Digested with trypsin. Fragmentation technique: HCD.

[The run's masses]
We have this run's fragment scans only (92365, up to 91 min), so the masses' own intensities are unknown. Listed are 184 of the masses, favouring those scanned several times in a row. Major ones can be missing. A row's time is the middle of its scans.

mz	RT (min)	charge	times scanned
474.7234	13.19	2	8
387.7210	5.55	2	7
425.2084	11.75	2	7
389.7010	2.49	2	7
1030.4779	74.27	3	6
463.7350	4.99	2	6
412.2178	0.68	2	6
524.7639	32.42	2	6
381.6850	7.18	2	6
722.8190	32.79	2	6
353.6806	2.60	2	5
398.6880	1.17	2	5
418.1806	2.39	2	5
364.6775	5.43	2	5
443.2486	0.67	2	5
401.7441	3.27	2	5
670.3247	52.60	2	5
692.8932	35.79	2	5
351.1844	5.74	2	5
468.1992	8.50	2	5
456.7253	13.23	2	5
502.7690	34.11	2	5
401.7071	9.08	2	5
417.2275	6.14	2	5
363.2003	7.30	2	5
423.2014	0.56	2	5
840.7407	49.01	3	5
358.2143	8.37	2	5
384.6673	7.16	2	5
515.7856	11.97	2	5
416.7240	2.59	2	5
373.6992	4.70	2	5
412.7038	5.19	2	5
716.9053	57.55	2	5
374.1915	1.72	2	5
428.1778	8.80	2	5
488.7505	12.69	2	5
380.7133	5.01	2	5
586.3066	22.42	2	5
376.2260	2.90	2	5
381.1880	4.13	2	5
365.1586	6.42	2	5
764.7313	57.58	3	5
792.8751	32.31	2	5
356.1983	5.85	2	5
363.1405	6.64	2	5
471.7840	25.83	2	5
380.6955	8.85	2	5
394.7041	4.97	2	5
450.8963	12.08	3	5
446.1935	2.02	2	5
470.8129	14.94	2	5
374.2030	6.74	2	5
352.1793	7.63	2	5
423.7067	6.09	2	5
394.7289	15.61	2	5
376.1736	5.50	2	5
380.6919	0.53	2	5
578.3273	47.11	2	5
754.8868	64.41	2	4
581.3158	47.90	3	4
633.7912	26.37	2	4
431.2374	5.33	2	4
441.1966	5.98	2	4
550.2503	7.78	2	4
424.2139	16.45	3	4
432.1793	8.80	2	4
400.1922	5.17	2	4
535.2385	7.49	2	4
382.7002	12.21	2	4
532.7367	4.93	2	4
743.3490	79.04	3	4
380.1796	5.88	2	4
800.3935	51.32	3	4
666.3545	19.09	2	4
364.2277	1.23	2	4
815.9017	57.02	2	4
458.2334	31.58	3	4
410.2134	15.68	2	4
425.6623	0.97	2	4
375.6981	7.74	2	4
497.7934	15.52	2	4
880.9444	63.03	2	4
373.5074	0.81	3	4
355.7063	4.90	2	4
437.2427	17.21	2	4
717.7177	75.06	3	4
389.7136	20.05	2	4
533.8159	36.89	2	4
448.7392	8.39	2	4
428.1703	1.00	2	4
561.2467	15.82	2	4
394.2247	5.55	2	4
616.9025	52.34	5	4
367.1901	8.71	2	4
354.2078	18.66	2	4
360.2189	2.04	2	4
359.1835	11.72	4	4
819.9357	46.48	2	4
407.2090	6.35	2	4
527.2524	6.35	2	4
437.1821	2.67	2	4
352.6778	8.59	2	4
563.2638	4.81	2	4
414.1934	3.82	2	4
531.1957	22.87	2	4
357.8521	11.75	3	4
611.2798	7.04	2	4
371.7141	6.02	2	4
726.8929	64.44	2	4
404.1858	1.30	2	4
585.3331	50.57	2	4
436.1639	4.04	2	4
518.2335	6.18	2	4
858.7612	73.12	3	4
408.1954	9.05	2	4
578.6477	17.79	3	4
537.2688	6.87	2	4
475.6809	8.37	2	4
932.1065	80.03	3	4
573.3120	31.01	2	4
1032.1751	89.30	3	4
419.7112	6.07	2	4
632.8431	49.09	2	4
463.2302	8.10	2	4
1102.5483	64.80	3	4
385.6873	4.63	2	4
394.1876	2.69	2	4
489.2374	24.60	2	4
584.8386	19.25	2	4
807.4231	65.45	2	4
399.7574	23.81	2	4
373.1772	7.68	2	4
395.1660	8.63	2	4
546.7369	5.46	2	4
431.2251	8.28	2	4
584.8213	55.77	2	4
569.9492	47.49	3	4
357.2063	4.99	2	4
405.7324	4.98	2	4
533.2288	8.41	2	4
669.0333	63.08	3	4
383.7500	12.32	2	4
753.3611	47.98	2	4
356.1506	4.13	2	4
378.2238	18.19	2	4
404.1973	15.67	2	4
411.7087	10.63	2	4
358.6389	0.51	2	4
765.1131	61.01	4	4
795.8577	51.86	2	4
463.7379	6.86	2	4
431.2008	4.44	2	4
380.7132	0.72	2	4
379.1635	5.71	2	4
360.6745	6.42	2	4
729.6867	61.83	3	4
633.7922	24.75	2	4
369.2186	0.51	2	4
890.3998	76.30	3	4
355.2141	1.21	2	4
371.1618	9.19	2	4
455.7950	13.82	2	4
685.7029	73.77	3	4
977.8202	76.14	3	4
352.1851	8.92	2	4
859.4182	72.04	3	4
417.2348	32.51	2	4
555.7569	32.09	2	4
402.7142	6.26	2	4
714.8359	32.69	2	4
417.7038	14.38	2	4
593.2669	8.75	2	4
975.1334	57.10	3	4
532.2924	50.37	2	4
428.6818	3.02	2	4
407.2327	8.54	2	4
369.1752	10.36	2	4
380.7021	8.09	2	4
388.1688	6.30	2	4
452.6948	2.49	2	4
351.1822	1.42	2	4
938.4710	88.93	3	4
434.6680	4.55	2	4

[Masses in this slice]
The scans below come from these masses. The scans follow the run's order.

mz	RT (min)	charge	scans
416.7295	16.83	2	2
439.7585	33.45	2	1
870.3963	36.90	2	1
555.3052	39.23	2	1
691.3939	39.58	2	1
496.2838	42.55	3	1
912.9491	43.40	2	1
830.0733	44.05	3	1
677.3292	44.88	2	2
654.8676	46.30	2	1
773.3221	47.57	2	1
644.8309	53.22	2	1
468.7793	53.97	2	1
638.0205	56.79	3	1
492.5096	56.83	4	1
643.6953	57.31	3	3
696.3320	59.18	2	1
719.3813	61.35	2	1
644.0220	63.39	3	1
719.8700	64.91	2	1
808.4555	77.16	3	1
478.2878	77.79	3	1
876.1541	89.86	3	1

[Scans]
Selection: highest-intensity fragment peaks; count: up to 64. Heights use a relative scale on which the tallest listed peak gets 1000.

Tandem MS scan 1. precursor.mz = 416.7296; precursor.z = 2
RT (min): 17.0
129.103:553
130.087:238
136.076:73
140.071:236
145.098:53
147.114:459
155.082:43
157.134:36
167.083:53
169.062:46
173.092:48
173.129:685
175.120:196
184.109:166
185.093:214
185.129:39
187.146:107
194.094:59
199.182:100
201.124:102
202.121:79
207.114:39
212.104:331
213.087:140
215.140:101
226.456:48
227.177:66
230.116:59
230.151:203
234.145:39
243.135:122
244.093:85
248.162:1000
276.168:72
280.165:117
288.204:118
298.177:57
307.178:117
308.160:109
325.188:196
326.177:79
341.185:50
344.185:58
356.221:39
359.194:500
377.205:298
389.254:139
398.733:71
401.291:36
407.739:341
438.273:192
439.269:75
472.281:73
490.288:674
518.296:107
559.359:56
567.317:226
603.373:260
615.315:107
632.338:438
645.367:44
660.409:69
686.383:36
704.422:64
Match: unknown

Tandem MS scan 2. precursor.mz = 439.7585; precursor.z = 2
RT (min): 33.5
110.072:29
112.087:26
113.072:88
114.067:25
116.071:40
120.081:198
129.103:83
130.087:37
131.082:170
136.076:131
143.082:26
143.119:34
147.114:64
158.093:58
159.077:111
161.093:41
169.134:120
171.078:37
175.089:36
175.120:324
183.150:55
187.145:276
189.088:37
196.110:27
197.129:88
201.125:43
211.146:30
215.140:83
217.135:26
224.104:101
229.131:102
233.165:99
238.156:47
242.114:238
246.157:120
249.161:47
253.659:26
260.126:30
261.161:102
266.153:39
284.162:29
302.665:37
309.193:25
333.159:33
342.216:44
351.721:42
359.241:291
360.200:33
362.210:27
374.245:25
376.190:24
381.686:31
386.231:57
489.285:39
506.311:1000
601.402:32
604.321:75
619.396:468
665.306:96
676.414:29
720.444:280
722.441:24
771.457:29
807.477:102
Match: ASTLFLAR - 99%
Ions assigned:
112.087: imm R-NH3
120.081: imm F
131.082: a(2)
158.093: y(1)-NH3
159.077: b(2)
161.093: internal ST-CO
171.078: internal ST-H2O
175.120: y(1)
187.145: internal TL-CO
189.088: internal ST
197.129: internal TL-H2O
215.140: internal TL
229.131: y(2)-NH3
233.165: internal LF-CO
242.114: b(3)-H2O
246.157: y(2)
253.659: y(4)(2+)
260.126: b(3)
261.161: internal LF
342.216: y(3)-NH3
351.721: y(6)-H2O(2+)
359.241: y(3)
362.210: internal TLF
374.245: internal LFL
489.285: y(4)-NH3
506.311: y(4)
619.396: y(5)
720.444: y(6)
807.477: y(7)

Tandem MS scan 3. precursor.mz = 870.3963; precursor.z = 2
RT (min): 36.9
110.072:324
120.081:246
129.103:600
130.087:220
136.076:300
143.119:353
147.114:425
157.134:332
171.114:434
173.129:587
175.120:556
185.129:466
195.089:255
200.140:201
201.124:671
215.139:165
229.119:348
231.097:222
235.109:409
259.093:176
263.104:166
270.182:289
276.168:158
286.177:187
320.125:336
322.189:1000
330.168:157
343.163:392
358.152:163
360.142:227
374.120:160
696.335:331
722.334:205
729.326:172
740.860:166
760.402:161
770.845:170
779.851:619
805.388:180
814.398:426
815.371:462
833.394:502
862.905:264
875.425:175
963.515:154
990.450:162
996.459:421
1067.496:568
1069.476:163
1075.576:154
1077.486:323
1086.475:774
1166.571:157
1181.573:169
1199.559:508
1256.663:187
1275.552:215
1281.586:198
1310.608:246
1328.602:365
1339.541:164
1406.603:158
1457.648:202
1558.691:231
Match: SLEEDVAYHTTGDFR - 99%
Ions assigned:
110.072: imm H
120.081: imm F
136.076: imm Y
173.129: a(2)
175.120: y(1)
201.124: b(2)
320.125: internal GDF
322.189: y(2)
330.168: b(3)
374.120: internal EED
696.335: y(6)
833.394: y(7)
996.459: y(8)
1067.496: y(9)
1166.571: y(10)
1281.586: y(11)

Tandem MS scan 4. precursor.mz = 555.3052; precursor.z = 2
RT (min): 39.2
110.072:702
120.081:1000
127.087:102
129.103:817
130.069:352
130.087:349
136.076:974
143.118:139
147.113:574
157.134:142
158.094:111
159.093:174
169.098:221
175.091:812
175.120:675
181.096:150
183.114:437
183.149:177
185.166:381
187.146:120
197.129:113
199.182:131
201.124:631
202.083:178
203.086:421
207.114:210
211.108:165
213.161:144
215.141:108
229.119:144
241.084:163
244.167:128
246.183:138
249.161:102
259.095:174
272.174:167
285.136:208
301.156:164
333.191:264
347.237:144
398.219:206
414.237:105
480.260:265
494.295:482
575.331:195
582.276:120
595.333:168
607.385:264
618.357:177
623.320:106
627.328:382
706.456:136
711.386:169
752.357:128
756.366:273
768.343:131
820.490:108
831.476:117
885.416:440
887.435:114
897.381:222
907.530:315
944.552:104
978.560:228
Match: MASNVIFTVK - 99%
Ions assigned:
120.081: imm F
129.103: y(1)-H2O
130.087: y(1)-NH3
147.113: y(1)
175.091: a(2)
203.086: b(2)
246.183: y(2)
414.237: internal SNVI
494.295: y(4)
607.385: y(5)
706.456: y(6)
820.490: y(7)
907.530: y(8)
978.560: y(9)

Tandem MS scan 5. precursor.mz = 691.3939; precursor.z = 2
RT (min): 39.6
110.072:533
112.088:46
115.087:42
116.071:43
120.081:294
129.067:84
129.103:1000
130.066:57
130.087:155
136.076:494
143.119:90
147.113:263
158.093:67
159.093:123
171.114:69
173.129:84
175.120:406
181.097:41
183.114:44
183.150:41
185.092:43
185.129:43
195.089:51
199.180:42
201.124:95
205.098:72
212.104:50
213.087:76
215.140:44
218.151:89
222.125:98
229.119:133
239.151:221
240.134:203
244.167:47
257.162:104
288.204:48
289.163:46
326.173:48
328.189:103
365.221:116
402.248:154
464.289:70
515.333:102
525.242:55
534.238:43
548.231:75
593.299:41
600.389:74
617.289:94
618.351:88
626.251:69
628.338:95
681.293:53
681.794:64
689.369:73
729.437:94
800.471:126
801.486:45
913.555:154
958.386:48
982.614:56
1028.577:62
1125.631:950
Match: KQPDLAEAVAAIR - 99%
Ions assigned:
112.088: imm R-NH3
158.093: y(1)-NH3
175.120: y(1)
239.151: b(2)-H2O
240.134: b(2)-NH3
257.162: b(2)
288.204: y(2)
326.173: internal PDL
365.221: y(7)(2+)
600.389: y(6)
618.351: y(12)-H2O(2+)
729.437: y(7)
800.471: y(8)
913.555: y(9)
1028.577: y(10)
1125.631: y(11)

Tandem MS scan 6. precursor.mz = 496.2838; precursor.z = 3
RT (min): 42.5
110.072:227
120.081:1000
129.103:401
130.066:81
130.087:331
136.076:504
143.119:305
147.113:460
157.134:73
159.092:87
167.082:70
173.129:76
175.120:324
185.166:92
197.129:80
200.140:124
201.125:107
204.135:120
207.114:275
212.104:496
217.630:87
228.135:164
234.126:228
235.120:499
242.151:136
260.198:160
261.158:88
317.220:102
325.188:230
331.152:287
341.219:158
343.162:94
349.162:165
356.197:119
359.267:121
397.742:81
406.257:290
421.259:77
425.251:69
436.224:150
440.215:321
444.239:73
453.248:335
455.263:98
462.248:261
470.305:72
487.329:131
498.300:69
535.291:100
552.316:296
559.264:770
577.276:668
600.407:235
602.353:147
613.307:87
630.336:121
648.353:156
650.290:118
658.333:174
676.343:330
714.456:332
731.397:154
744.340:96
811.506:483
Match: HPNIDVPNLQVIK - 99%
Ions assigned:
110.072: imm H
129.103: y(1)-H2O
130.087: y(1)-NH3
147.113: y(1)
197.129: internal VP
200.140: internal NI-CO
212.104: internal PN
228.135: internal NI
235.120: b(2)
242.151: internal LQ
260.198: y(2)
325.188: internal PNI
331.152: b(3)-H2O
341.219: internal LQV
343.162: internal NID
349.162: b(3)
356.197: internal NLQ
359.267: y(3)
397.742: y(7)-NH3(2+)
406.257: y(7)(2+)
440.215: internal PNID
444.239: b(4)-H2O
453.248: internal PNLQ
455.263: internal NLQV
462.248: b(4)
487.329: y(4)
552.316: internal PNLQV
559.264: b(5)-H2O
577.276: b(5)
600.407: y(5)
648.353: a(6)
658.333: b(6)-H2O
676.343: b(6)
714.456: y(6)
811.506: y(7)

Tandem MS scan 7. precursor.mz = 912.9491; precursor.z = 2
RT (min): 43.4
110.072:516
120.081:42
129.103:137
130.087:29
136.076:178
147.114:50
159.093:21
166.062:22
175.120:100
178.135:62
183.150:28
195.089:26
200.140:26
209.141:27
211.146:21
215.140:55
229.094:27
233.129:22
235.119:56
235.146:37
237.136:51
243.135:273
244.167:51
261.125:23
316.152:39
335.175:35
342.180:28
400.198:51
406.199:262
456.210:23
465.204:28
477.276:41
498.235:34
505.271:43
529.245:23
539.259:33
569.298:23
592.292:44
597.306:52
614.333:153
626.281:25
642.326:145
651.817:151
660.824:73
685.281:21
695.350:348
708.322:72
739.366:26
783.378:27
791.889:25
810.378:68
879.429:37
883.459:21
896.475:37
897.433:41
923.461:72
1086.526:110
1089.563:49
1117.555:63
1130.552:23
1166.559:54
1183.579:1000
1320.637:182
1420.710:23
Match: LEYVHPYLDGVYNSR - 99%
Ions assigned:
110.072: imm H
136.076: imm Y
175.120: y(1)
209.141: internal VH-CO
215.140: a(2)
233.129: internal PY-CO
235.119: internal HP
237.136: internal VH
243.135: b(2)
261.125: internal PY
400.198: internal YVH
406.199: b(3)
477.276: a(4)
505.271: b(4)
529.245: internal EYVH
539.259: y(4)
592.292: y(10)(2+)
614.333: a(5)
642.326: b(5)
651.817: y(11)-H2O(2+)
660.824: y(11)(2+)
695.350: y(6)
783.378: y(13)-NH3(2+)
791.889: y(13)(2+)
810.378: y(7)
923.461: y(8)
1086.526: y(9)
1130.552: b(9)
1166.559: y(10)-NH3
1183.579: y(10)
1320.637: y(11)

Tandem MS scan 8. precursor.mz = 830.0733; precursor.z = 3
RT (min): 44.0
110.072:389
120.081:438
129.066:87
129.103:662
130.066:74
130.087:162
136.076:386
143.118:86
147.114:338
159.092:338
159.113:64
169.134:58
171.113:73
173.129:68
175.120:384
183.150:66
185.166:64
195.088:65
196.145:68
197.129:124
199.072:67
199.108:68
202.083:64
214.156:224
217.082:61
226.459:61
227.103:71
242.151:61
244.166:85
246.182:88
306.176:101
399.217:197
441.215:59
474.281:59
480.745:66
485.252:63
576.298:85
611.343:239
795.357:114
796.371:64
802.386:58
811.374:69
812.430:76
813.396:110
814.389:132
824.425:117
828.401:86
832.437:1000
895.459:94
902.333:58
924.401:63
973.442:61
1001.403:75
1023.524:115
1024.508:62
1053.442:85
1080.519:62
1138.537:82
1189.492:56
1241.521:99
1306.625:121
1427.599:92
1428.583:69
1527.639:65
Match: QIFSEFSGGTKPADGAGYVGTGDVK - 90%
Ions assigned:
120.081: imm F
129.103: y(1)-H2O
130.087: y(1)-NH3
136.076: imm Y
147.114: y(1)
202.083: internal SGG
214.156: a(2)
242.151: b(2)
246.182: y(2)
576.298: y(6)
895.459: y(9)
1023.524: y(11)
1138.537: y(12)
1306.625: y(14)

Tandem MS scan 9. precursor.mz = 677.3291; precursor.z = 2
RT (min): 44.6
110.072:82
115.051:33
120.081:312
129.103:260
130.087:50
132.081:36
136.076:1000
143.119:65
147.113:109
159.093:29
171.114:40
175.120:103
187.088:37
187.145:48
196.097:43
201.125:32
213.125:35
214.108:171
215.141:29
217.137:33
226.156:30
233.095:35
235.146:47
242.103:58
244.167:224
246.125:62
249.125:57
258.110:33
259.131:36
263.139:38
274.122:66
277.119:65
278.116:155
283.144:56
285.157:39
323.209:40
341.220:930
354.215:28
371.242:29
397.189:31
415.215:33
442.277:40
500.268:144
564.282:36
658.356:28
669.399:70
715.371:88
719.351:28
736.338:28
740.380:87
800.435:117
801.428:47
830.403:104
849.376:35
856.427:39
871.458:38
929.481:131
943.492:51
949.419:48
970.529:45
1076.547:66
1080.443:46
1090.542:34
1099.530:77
Match: GGYFEMTNIPPK - 99%
Ions assigned:
115.051: b(2)
120.081: imm F
129.103: y(1)-H2O
130.087: y(1)-NH3
136.076: imm Y
147.113: y(1)
226.156: y(2)-H2O
233.095: internal MT
244.167: y(2)
249.125: internal FE-CO
277.119: internal FE
278.116: b(3)
323.209: y(3)-H2O
341.220: y(3)
669.399: y(6)
800.435: y(7)
929.481: y(8)
1076.547: y(9)

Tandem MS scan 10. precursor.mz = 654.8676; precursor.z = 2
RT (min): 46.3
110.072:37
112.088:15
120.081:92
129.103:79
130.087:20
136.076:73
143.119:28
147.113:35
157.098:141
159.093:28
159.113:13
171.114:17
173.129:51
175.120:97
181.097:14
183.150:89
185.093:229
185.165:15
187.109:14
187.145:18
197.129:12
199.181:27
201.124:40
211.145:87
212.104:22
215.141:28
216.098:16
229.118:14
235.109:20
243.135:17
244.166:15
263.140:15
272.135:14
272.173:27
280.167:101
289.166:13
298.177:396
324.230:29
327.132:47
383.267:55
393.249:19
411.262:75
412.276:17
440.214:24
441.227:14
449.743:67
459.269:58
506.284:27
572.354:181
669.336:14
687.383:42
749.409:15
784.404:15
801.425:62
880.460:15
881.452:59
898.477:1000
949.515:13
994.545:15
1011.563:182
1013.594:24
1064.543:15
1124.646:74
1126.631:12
Match: SPILPNDIGINR - 99%
Ions assigned:
112.088: imm R-NH3
143.119: internal IG-CO
157.098: a(2)
171.114: internal IG
175.120: y(1)
183.150: internal PI-CO
185.093: b(2)
201.124: internal DI-CO
211.145: internal PI
212.104: internal PN
229.118: internal DI
272.135: y(2)-NH3
280.167: b(3)-H2O
289.166: y(2)
298.177: b(3)
324.230: internal PIL
327.132: internal PND
383.267: a(4)
393.249: b(4)-H2O
411.262: b(4)
440.214: internal LPND
441.227: y(8)-NH3(2+)
449.743: y(8)(2+)
459.269: y(4)
506.284: y(9)(2+)
572.354: y(5)
687.383: y(6)
784.404: y(7)-NH3
801.425: y(7)
880.460: y(8)-H2O
881.452: y(8)-NH3
898.477: y(8)
994.545: y(9)-NH3
1011.563: y(9)
1124.646: y(10)

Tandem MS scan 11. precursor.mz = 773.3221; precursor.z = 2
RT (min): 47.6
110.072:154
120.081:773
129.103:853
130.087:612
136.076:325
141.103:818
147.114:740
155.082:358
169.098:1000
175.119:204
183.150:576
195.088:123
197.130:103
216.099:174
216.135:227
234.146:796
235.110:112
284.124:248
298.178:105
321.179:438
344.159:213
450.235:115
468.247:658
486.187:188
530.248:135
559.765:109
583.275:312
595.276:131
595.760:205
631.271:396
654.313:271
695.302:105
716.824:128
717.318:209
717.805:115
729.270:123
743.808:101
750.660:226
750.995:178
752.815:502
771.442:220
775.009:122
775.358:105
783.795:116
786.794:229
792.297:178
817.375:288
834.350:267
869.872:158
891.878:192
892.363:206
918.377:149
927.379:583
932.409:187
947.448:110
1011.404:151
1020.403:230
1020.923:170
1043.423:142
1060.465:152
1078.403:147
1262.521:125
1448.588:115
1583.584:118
Match: PGESDQDYADFSSK - 99%
Ions assigned:
120.081: imm F
129.103: y(1)-H2O
130.087: y(1)-NH3
136.076: imm Y
147.114: y(1)
155.082: b(2)
216.135: y(2)-H2O
234.146: y(2)
235.110: internal YA
284.124: b(3)
321.179: y(3)
450.235: y(4)-H2O
468.247: y(4)
486.187: b(5)
583.275: y(5)
654.313: y(6)
729.270: b(7)
817.375: y(7)
932.409: y(8)
1060.465: y(9)
1078.403: b(10)
1262.521: y(11)
1448.588: y(13)

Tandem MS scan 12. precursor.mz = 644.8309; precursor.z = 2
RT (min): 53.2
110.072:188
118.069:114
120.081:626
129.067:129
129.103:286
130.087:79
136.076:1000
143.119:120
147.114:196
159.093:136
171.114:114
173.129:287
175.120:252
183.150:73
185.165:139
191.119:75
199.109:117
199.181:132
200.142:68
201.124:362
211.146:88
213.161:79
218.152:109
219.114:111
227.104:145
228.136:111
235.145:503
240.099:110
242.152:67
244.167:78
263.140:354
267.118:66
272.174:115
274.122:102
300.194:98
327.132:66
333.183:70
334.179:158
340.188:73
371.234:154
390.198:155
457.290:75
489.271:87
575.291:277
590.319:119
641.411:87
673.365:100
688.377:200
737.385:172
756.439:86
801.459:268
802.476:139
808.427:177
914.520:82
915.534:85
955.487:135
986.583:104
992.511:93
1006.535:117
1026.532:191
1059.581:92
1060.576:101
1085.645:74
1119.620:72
Match: VYAFAFTVGDAK - 99%
Ions assigned:
120.081: imm F
129.103: y(1)-H2O
130.087: y(1)-NH3
136.076: imm Y
147.114: y(1)
191.119: internal AF-CO
200.142: y(2)-H2O
201.124: y(2)-NH3
218.152: y(2)
219.114: internal AF
235.145: a(2)
263.140: b(2)
333.183: y(3)
334.179: b(3)
390.198: y(4)
489.271: y(5)
590.319: y(6)
737.385: y(7)
808.427: y(8)
955.487: y(9)
1026.532: y(10)

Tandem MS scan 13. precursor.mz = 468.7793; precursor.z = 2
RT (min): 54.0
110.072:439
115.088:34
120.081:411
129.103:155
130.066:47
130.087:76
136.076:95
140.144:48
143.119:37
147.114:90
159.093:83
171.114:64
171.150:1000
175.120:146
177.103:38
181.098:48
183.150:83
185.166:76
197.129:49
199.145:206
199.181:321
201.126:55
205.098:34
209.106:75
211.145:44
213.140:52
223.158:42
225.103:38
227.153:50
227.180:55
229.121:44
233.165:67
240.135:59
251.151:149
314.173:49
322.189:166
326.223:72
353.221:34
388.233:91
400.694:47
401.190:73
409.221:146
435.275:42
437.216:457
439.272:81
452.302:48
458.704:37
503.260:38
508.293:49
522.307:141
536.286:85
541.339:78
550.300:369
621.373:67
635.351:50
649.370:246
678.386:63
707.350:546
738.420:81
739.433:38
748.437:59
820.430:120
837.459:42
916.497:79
Match: VVDLAHLVA - 55%; else other - 45%
Ions assigned:
110.072: imm H
171.114: y(2)-H2O
171.150: a(2)
199.145: b(2)
314.173: b(3)
322.189: internal LAH
435.275: internal LAHL
437.216: internal DLAH
439.272: y(4)
635.351: b(6)
738.420: y(7)
748.437: b(7)

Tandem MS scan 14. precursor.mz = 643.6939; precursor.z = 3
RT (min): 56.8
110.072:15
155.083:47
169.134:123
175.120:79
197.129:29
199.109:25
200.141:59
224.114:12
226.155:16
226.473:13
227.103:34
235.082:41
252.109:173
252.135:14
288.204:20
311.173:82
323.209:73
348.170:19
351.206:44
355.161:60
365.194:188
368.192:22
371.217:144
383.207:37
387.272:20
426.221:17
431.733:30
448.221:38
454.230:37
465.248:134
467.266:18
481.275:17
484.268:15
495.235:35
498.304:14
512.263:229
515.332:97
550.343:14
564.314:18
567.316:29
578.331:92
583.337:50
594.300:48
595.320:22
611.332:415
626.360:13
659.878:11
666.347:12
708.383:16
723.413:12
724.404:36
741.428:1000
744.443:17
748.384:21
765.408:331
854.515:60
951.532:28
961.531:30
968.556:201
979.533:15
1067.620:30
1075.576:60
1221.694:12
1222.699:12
Match: NHLFVPGPVNIPEQVLR - 99%
Ions assigned:
110.072: imm H
155.083: internal PG
169.134: internal VP-CO
175.120: y(1)
197.129: internal VP
199.109: internal PE-CO
224.114: a(2)
227.103: internal PE
235.082: b(2)-NH3
252.109: b(2)
252.135: internal PGP
288.204: y(2)
311.173: internal PVN
348.170: b(3)-NH3
351.206: internal VPGP
355.161: internal PEQ
365.194: b(3)
368.192: internal GPVN
371.217: y(6)(2+)
383.207: b(7)(2+)
387.272: y(3)
431.733: b(8)(2+)
454.230: internal NIPE
465.248: internal PGPVN
484.268: a(4)
495.235: b(4)-NH3
498.304: y(4)-NH3
512.263: b(4)
515.332: y(4)
567.316: internal PEQVL
578.331: internal PGPVNI
583.337: a(5)
594.300: b(5)-NH3
611.332: b(5)
626.360: y(5)-H2O
659.878: y(12)(2+)
708.383: b(6)
723.413: y(6)-H2O
724.404: y(6)-NH3
741.428: y(6)
748.384: b(7)-NH3
765.408: b(7)
854.515: y(7)
951.532: y(8)-NH3
961.531: b(9)
968.556: y(8)
1067.620: y(9)
1075.576: b(10)
1221.694: y(11)
1222.699: y(11) 13C

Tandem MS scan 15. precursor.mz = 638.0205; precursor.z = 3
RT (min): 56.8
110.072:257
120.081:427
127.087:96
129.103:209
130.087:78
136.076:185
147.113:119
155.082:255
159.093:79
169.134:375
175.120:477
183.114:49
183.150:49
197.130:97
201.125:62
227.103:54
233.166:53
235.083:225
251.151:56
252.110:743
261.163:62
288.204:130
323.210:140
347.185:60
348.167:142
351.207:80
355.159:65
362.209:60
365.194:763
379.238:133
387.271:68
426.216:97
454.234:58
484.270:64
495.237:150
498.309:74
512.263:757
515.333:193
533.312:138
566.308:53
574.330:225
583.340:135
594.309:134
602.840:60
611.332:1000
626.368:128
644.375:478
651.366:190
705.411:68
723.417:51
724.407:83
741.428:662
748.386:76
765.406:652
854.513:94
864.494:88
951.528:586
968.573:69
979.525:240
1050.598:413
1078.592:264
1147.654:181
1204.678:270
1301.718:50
Relative to scan 14, this peptide measures about 17.02 Da lighter. The peaks in common include that scan's b(5), b(7), y(1), y(2), y(3), y(4), y(6) and y(7). Moved by the same mass, divided by the ion's charge: that scan's y(8) to 951.528, y(9) to 1050.598, y(11) to 1204.678, y(12)(2+) to 651.366.
Match: NHLFVPGPVN[Ammonia-loss]IPEQVLR - 75%; else other - 25%
Ions assigned:
110.072: imm H
120.081: imm F
127.087: internal PG-CO
155.082: internal PG
169.134: internal VP-CO
175.120: y(1)
197.130: internal VP
227.103: internal PE
233.166: internal LF-CO
235.083: b(2)-NH3
251.151: internal HL
252.110: b(2)
261.163: internal LF
288.204: y(2)
347.185: b(3)-H2O
348.167: b(3)-NH3
351.207: internal VPGP
362.209: y(6)-H2O(2+)
365.194: b(3)
387.271: y(3)
454.234: internal PEQV
484.270: a(4)
495.237: b(4)-NH3
498.309: y(4)-NH3
512.263: b(4)
515.333: y(4)
574.330: y(10)(2+)
583.340: a(5)
594.309: b(5)-NH3
602.840: y(11)(2+)
611.332: b(5)
626.368: y(5)-H2O
644.375: y(5)
651.366: y(12)(2+)
723.417: y(6)-H2O
724.407: y(6)-NH3
741.428: y(6)
748.386: b(7)-NH3
765.406: b(7)
854.513: y(7)
951.528: y(8)
1050.598: y(9)
1147.654: y(10)
1204.678: y(11)
1301.718: y(12)

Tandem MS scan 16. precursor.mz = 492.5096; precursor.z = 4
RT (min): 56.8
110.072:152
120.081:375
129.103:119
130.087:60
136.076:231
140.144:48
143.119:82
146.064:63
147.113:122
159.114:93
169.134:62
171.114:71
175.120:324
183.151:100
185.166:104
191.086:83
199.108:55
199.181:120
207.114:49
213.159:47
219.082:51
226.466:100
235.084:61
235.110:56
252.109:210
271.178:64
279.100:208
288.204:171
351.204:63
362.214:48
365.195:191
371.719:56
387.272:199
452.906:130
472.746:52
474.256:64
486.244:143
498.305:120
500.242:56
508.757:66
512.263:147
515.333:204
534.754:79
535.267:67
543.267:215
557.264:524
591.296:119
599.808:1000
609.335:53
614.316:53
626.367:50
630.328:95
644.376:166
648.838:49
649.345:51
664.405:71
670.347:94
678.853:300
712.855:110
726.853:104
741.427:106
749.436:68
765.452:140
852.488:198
Match: not identified

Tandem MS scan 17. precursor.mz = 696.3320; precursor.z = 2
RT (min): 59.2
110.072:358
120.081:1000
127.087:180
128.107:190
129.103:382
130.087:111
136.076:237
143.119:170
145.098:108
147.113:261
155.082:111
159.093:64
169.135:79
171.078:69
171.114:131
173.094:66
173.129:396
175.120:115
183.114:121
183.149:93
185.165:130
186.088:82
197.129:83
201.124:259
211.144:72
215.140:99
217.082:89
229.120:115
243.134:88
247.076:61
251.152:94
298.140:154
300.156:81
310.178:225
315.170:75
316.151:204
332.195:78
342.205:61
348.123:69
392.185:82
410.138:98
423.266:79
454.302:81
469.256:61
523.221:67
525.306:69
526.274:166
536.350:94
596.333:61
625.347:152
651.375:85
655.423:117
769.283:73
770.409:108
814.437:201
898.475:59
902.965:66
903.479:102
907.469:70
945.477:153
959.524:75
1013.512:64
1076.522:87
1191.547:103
Match: VTDMMYDLIYK - 99%
Ions assigned:
129.103: y(1)-H2O
130.087: y(1)-NH3
136.076: imm Y
147.113: y(1)
173.129: a(2)
183.114: b(2)-H2O
201.124: b(2)
298.140: b(3)-H2O
310.178: y(2)
316.151: b(3)
342.205: internal DLI
348.123: internal TDM
392.185: internal YDL
410.138: internal MYD
423.266: y(3)
523.221: internal MYDL
536.350: y(4)
651.375: y(5)
814.437: y(6)
945.477: y(7)
1076.522: y(8)
1191.547: y(9)

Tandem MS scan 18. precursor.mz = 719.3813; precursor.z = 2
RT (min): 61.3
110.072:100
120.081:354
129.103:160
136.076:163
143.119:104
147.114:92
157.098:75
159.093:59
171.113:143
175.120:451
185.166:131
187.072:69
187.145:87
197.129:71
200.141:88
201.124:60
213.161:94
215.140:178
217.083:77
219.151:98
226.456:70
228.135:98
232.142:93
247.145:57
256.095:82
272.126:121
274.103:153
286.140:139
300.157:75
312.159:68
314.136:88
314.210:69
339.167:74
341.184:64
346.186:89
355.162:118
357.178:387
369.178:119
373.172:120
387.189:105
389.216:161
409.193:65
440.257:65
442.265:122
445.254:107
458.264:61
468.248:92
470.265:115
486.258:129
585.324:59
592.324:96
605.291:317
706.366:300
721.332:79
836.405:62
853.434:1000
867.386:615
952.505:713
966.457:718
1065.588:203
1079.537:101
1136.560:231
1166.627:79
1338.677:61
Match: VGDTLVFNFVNGR - 99%
Ions assigned:
120.081: imm F
129.103: a(2)
157.098: b(2)
175.120: y(1)
185.166: internal LV-CO
187.145: internal TL-CO
197.129: internal TL-H2O
213.161: internal LV
215.140: internal TL
217.083: internal DT
219.151: internal VF-CO
232.142: y(2)
247.145: internal VF
256.095: internal GDT-H2O
272.126: b(3)
274.103: internal GDT
314.210: internal TLV
346.186: y(3)
355.162: b(4)-H2O
373.172: b(4)
387.189: internal GDTL
445.254: y(4)
458.264: a(5)
468.248: b(5)-H2O
486.258: b(5)
585.324: b(6)
592.324: y(5)
706.366: y(6)
836.405: y(7)-NH3
853.434: y(7)
952.505: y(8)
1065.588: y(9)
1166.627: y(10)
1338.677: y(12)
Likely interfering peptide: ADLGIVFDTDVDR, 2+, precursor 718.36. Ions: b(2) 187.072, b(3) 300.157, b(4) 357.178, y(3) 389.216, b(5) 470.265, y(5) 605.291, y(7) 867.386, y(8) 966.457, y(9) 1079.537, y(10) 1136.560

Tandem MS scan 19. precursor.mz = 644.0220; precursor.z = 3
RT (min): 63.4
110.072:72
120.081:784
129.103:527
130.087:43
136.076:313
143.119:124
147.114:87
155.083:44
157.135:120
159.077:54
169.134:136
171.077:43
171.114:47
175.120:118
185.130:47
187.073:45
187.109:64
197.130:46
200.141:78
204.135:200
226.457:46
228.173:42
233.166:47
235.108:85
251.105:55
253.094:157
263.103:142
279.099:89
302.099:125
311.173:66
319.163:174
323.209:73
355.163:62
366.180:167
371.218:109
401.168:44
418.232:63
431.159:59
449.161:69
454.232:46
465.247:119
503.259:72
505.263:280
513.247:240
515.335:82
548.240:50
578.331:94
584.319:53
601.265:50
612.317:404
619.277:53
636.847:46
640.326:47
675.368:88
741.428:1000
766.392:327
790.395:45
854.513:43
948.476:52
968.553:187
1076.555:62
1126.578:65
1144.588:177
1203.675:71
Compared with scan 14, the neutral mass is about 0.98 Da heavier. Shared peaks include scan 14's y(1), y(4), y(6), y(6)(2+), y(7) and y(8). Moved by the same mass: that scan's b(2) to 253.094, b(3) to 366.180, b(4) to 513.247, b(5) to 612.317, b(7) to 766.392.
Match: N[Deamidated]HLFVPGPVNIPEQVLR - 98%
Ions assigned:
110.072: imm H
120.081: imm F
155.083: internal PG
169.134: internal VP-CO
175.120: y(1)
197.130: internal VP
253.094: b(2)
311.173: internal PVN
355.163: internal PEQ
366.180: b(3)
371.218: y(6)(2+)
454.232: internal NIPE
465.247: internal PGPVN
513.247: b(4)
515.335: y(4)
578.331: internal PGPVNI
584.319: a(5)
612.317: b(5)
741.428: y(6)
766.392: b(7)
854.513: y(7)
968.553: y(8)
1076.555: b(10)

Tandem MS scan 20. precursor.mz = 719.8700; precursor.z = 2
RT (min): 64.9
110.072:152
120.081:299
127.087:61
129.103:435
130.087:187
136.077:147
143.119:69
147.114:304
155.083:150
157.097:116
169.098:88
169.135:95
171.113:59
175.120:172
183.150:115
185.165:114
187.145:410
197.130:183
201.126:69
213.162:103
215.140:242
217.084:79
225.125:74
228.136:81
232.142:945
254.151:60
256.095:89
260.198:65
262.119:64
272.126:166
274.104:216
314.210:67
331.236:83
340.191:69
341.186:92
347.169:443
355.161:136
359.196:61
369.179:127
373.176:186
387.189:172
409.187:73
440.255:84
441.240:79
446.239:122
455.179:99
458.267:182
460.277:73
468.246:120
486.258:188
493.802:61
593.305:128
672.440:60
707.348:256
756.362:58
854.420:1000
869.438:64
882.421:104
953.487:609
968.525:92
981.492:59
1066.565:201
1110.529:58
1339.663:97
Relative to scan 18, this peptide measures about 0.98 Da heavier. The peaks in common include scan 18's b(2), b(3), b(4), b(5), y(1) and y(2). Shifted by that mass: that scan's y(3) to 347.169, y(4) to 446.239, y(5) to 593.305, y(6) to 707.348, y(7) to 854.420.
Match: VGDTLVFNFVN[Deamidated]GR - 99%
Ions assigned:
120.081: imm F
129.103: a(2)
157.097: b(2)
175.120: y(1)
185.165: internal LV-CO
187.145: internal TL-CO
197.130: internal TL-H2O
213.162: internal LV
215.140: internal TL
217.084: internal DT
232.142: y(2)
256.095: internal GDT-H2O
262.119: internal FN
272.126: b(3)
274.104: internal GDT
314.210: internal TLV
347.169: y(3)
355.161: b(4)-H2O
373.176: b(4)
387.189: internal GDTL
409.187: internal FNF
446.239: y(4)
468.246: b(5)-H2O
486.258: b(5)
593.305: y(5)
707.348: y(6)
854.420: y(7)
953.487: y(8)
1066.565: y(9)
1339.663: y(12)

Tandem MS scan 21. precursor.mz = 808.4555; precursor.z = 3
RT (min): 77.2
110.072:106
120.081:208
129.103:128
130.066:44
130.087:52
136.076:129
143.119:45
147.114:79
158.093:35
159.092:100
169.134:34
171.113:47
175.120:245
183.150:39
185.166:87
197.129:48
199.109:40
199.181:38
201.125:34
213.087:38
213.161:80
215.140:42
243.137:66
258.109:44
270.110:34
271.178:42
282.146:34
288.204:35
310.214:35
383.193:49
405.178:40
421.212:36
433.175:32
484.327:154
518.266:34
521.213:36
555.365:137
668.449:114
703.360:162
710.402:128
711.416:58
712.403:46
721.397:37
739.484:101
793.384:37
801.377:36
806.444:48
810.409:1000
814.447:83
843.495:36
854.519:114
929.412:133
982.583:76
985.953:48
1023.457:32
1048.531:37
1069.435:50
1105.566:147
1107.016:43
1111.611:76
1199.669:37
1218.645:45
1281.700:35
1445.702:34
Match: EKYPVLIVAEGIEQDALAPVIR - 99%
Ions assigned:
136.076: imm Y
158.093: y(1)-NH3
175.120: y(1)
258.109: internal AEG
271.178: y(2)-NH3
288.204: y(2)
310.214: internal PVL
421.212: b(3)
484.327: y(4)
518.266: b(4)
555.365: y(5)
668.449: y(6)
712.403: b(6)-H2O
721.397: b(13)(2+)
739.484: y(7)
843.495: b(7)
854.519: y(8)
982.583: y(9)
1111.611: y(10)
1199.669: b(11)
1281.700: y(12)

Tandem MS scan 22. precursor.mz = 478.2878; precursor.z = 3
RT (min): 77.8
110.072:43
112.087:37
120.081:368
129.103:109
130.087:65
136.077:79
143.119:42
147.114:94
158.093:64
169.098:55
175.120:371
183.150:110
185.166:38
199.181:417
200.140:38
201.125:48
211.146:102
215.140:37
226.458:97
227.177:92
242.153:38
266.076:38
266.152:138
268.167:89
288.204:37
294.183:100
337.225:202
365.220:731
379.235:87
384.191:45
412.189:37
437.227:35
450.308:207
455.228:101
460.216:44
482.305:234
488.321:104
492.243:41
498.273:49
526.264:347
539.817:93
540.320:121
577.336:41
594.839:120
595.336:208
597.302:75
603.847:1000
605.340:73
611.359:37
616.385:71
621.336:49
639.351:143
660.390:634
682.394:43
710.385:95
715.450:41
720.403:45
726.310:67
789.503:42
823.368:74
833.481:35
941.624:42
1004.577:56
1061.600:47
Match: LLQDLIVQSLLR with a sodium ion in place of a proton (+21.982 Da); the site is not settled - 90%
Ions assigned:
112.087: imm R-NH3
158.093: y(1)-NH3
175.120: y(1)
199.181: a(2)
201.125: internal SL
227.177: b(2)
242.153: internal LQ
266.076: internal QD[Cation:Na]
288.204: y(2)
337.225: b(3)-H2O
488.321: y(4)
492.243: b(4)
539.817: y(9)(2+)
540.320: y(9)(2+) 13C
594.839: y(10)-H2O(2+)
595.336: y(10)-NH3(2+)
603.847: y(10)(2+)
616.385: y(5)
660.390: y(11)(2+)
715.450: y(6)
941.624: y(8)
1061.600: y(9)-NH3

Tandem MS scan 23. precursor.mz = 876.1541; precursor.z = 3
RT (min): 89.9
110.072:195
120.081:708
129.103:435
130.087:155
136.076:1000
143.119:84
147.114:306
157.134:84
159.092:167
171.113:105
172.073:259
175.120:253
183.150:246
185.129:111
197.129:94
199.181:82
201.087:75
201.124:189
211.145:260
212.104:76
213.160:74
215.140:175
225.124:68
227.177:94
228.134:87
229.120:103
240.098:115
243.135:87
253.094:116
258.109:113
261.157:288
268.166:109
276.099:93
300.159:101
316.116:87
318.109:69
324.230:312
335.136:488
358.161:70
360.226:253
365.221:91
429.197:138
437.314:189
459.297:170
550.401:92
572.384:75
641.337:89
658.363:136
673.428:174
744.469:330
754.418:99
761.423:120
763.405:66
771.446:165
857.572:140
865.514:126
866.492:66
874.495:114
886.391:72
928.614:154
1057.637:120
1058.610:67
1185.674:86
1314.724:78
Match: NGYPILIIAEDIEQEALATLVVNK - 90%
Ions assigned:
129.103: y(1)-H2O
130.087: y(1)-NH3
136.076: imm Y
147.114: y(1)
157.134: internal IA-CO
172.073: b(2)
183.150: internal PI-CO
185.129: internal IA
197.129: internal TL-H2O
199.181: internal IL-CO
201.087: internal AE
201.124: internal DI-CO
211.145: internal PI
213.160: internal LV
215.140: internal TL
225.124: internal IE-H2O
227.177: internal IL
229.120: internal DI
240.098: internal EQ-H2O
243.135: internal IE
258.109: internal EQ
261.157: y(2)
316.116: internal AED
318.109: b(3)-NH3
324.230: internal PIL
335.136: b(3)
358.161: internal EDI
360.226: y(3)
429.197: internal IAED
437.314: internal PILI
459.297: y(4)
550.401: internal PILII
572.384: y(5)
641.337: b(6)-NH3
658.363: b(6)
673.428: y(6)
744.469: y(7)
754.418: b(7)-NH3
763.405: y(14)-NH3(2+)
771.446: b(7)
1057.637: y(10)
1185.674: y(11)
1314.724: y(12)

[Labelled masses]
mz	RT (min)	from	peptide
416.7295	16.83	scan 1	unlabelled
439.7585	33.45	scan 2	ASTLFLAR
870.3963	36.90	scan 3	SLEEDVAYHTTGDFR
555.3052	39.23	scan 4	MASNVIFTVK
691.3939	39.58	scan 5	KQPDLAEAVAAIR
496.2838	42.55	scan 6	HPNIDVPNLQVIK
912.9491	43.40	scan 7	LEYVHPYLDGVYNSR
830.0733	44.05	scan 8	QIFSEFSGGTKPADGAGYVGTGDVK
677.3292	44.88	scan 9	GGYFEMTNIPPK
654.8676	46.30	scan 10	SPILPNDIGINR
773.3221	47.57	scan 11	PGESDQDYADFSSK
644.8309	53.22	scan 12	VYAFAFTVGDAK
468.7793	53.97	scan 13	VVDLAHLVA (uncertain)
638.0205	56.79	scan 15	NHLFVPGPVN[Ammonia-loss]IPEQVLR (uncertain)
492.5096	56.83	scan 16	unlabelled
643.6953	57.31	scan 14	NHLFVPGPVNIPEQVLR
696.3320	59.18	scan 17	VTDMMYDLIYK
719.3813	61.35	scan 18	VGDTLVFNFVNGR
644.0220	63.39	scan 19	N[Deamidated]HLFVPGPVNIPEQVLR
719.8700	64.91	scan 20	VGDTLVFNFVN[Deamidated]GR
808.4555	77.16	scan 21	EKYPVLIVAEGIEQDALAPVIR
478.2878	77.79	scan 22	LLQDLIVQSLLR, carrying a sodium ion in place of a proton (+21.982 Da) at an undetermined site
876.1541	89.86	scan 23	NGYPILIIAEDIEQEALATLVVNK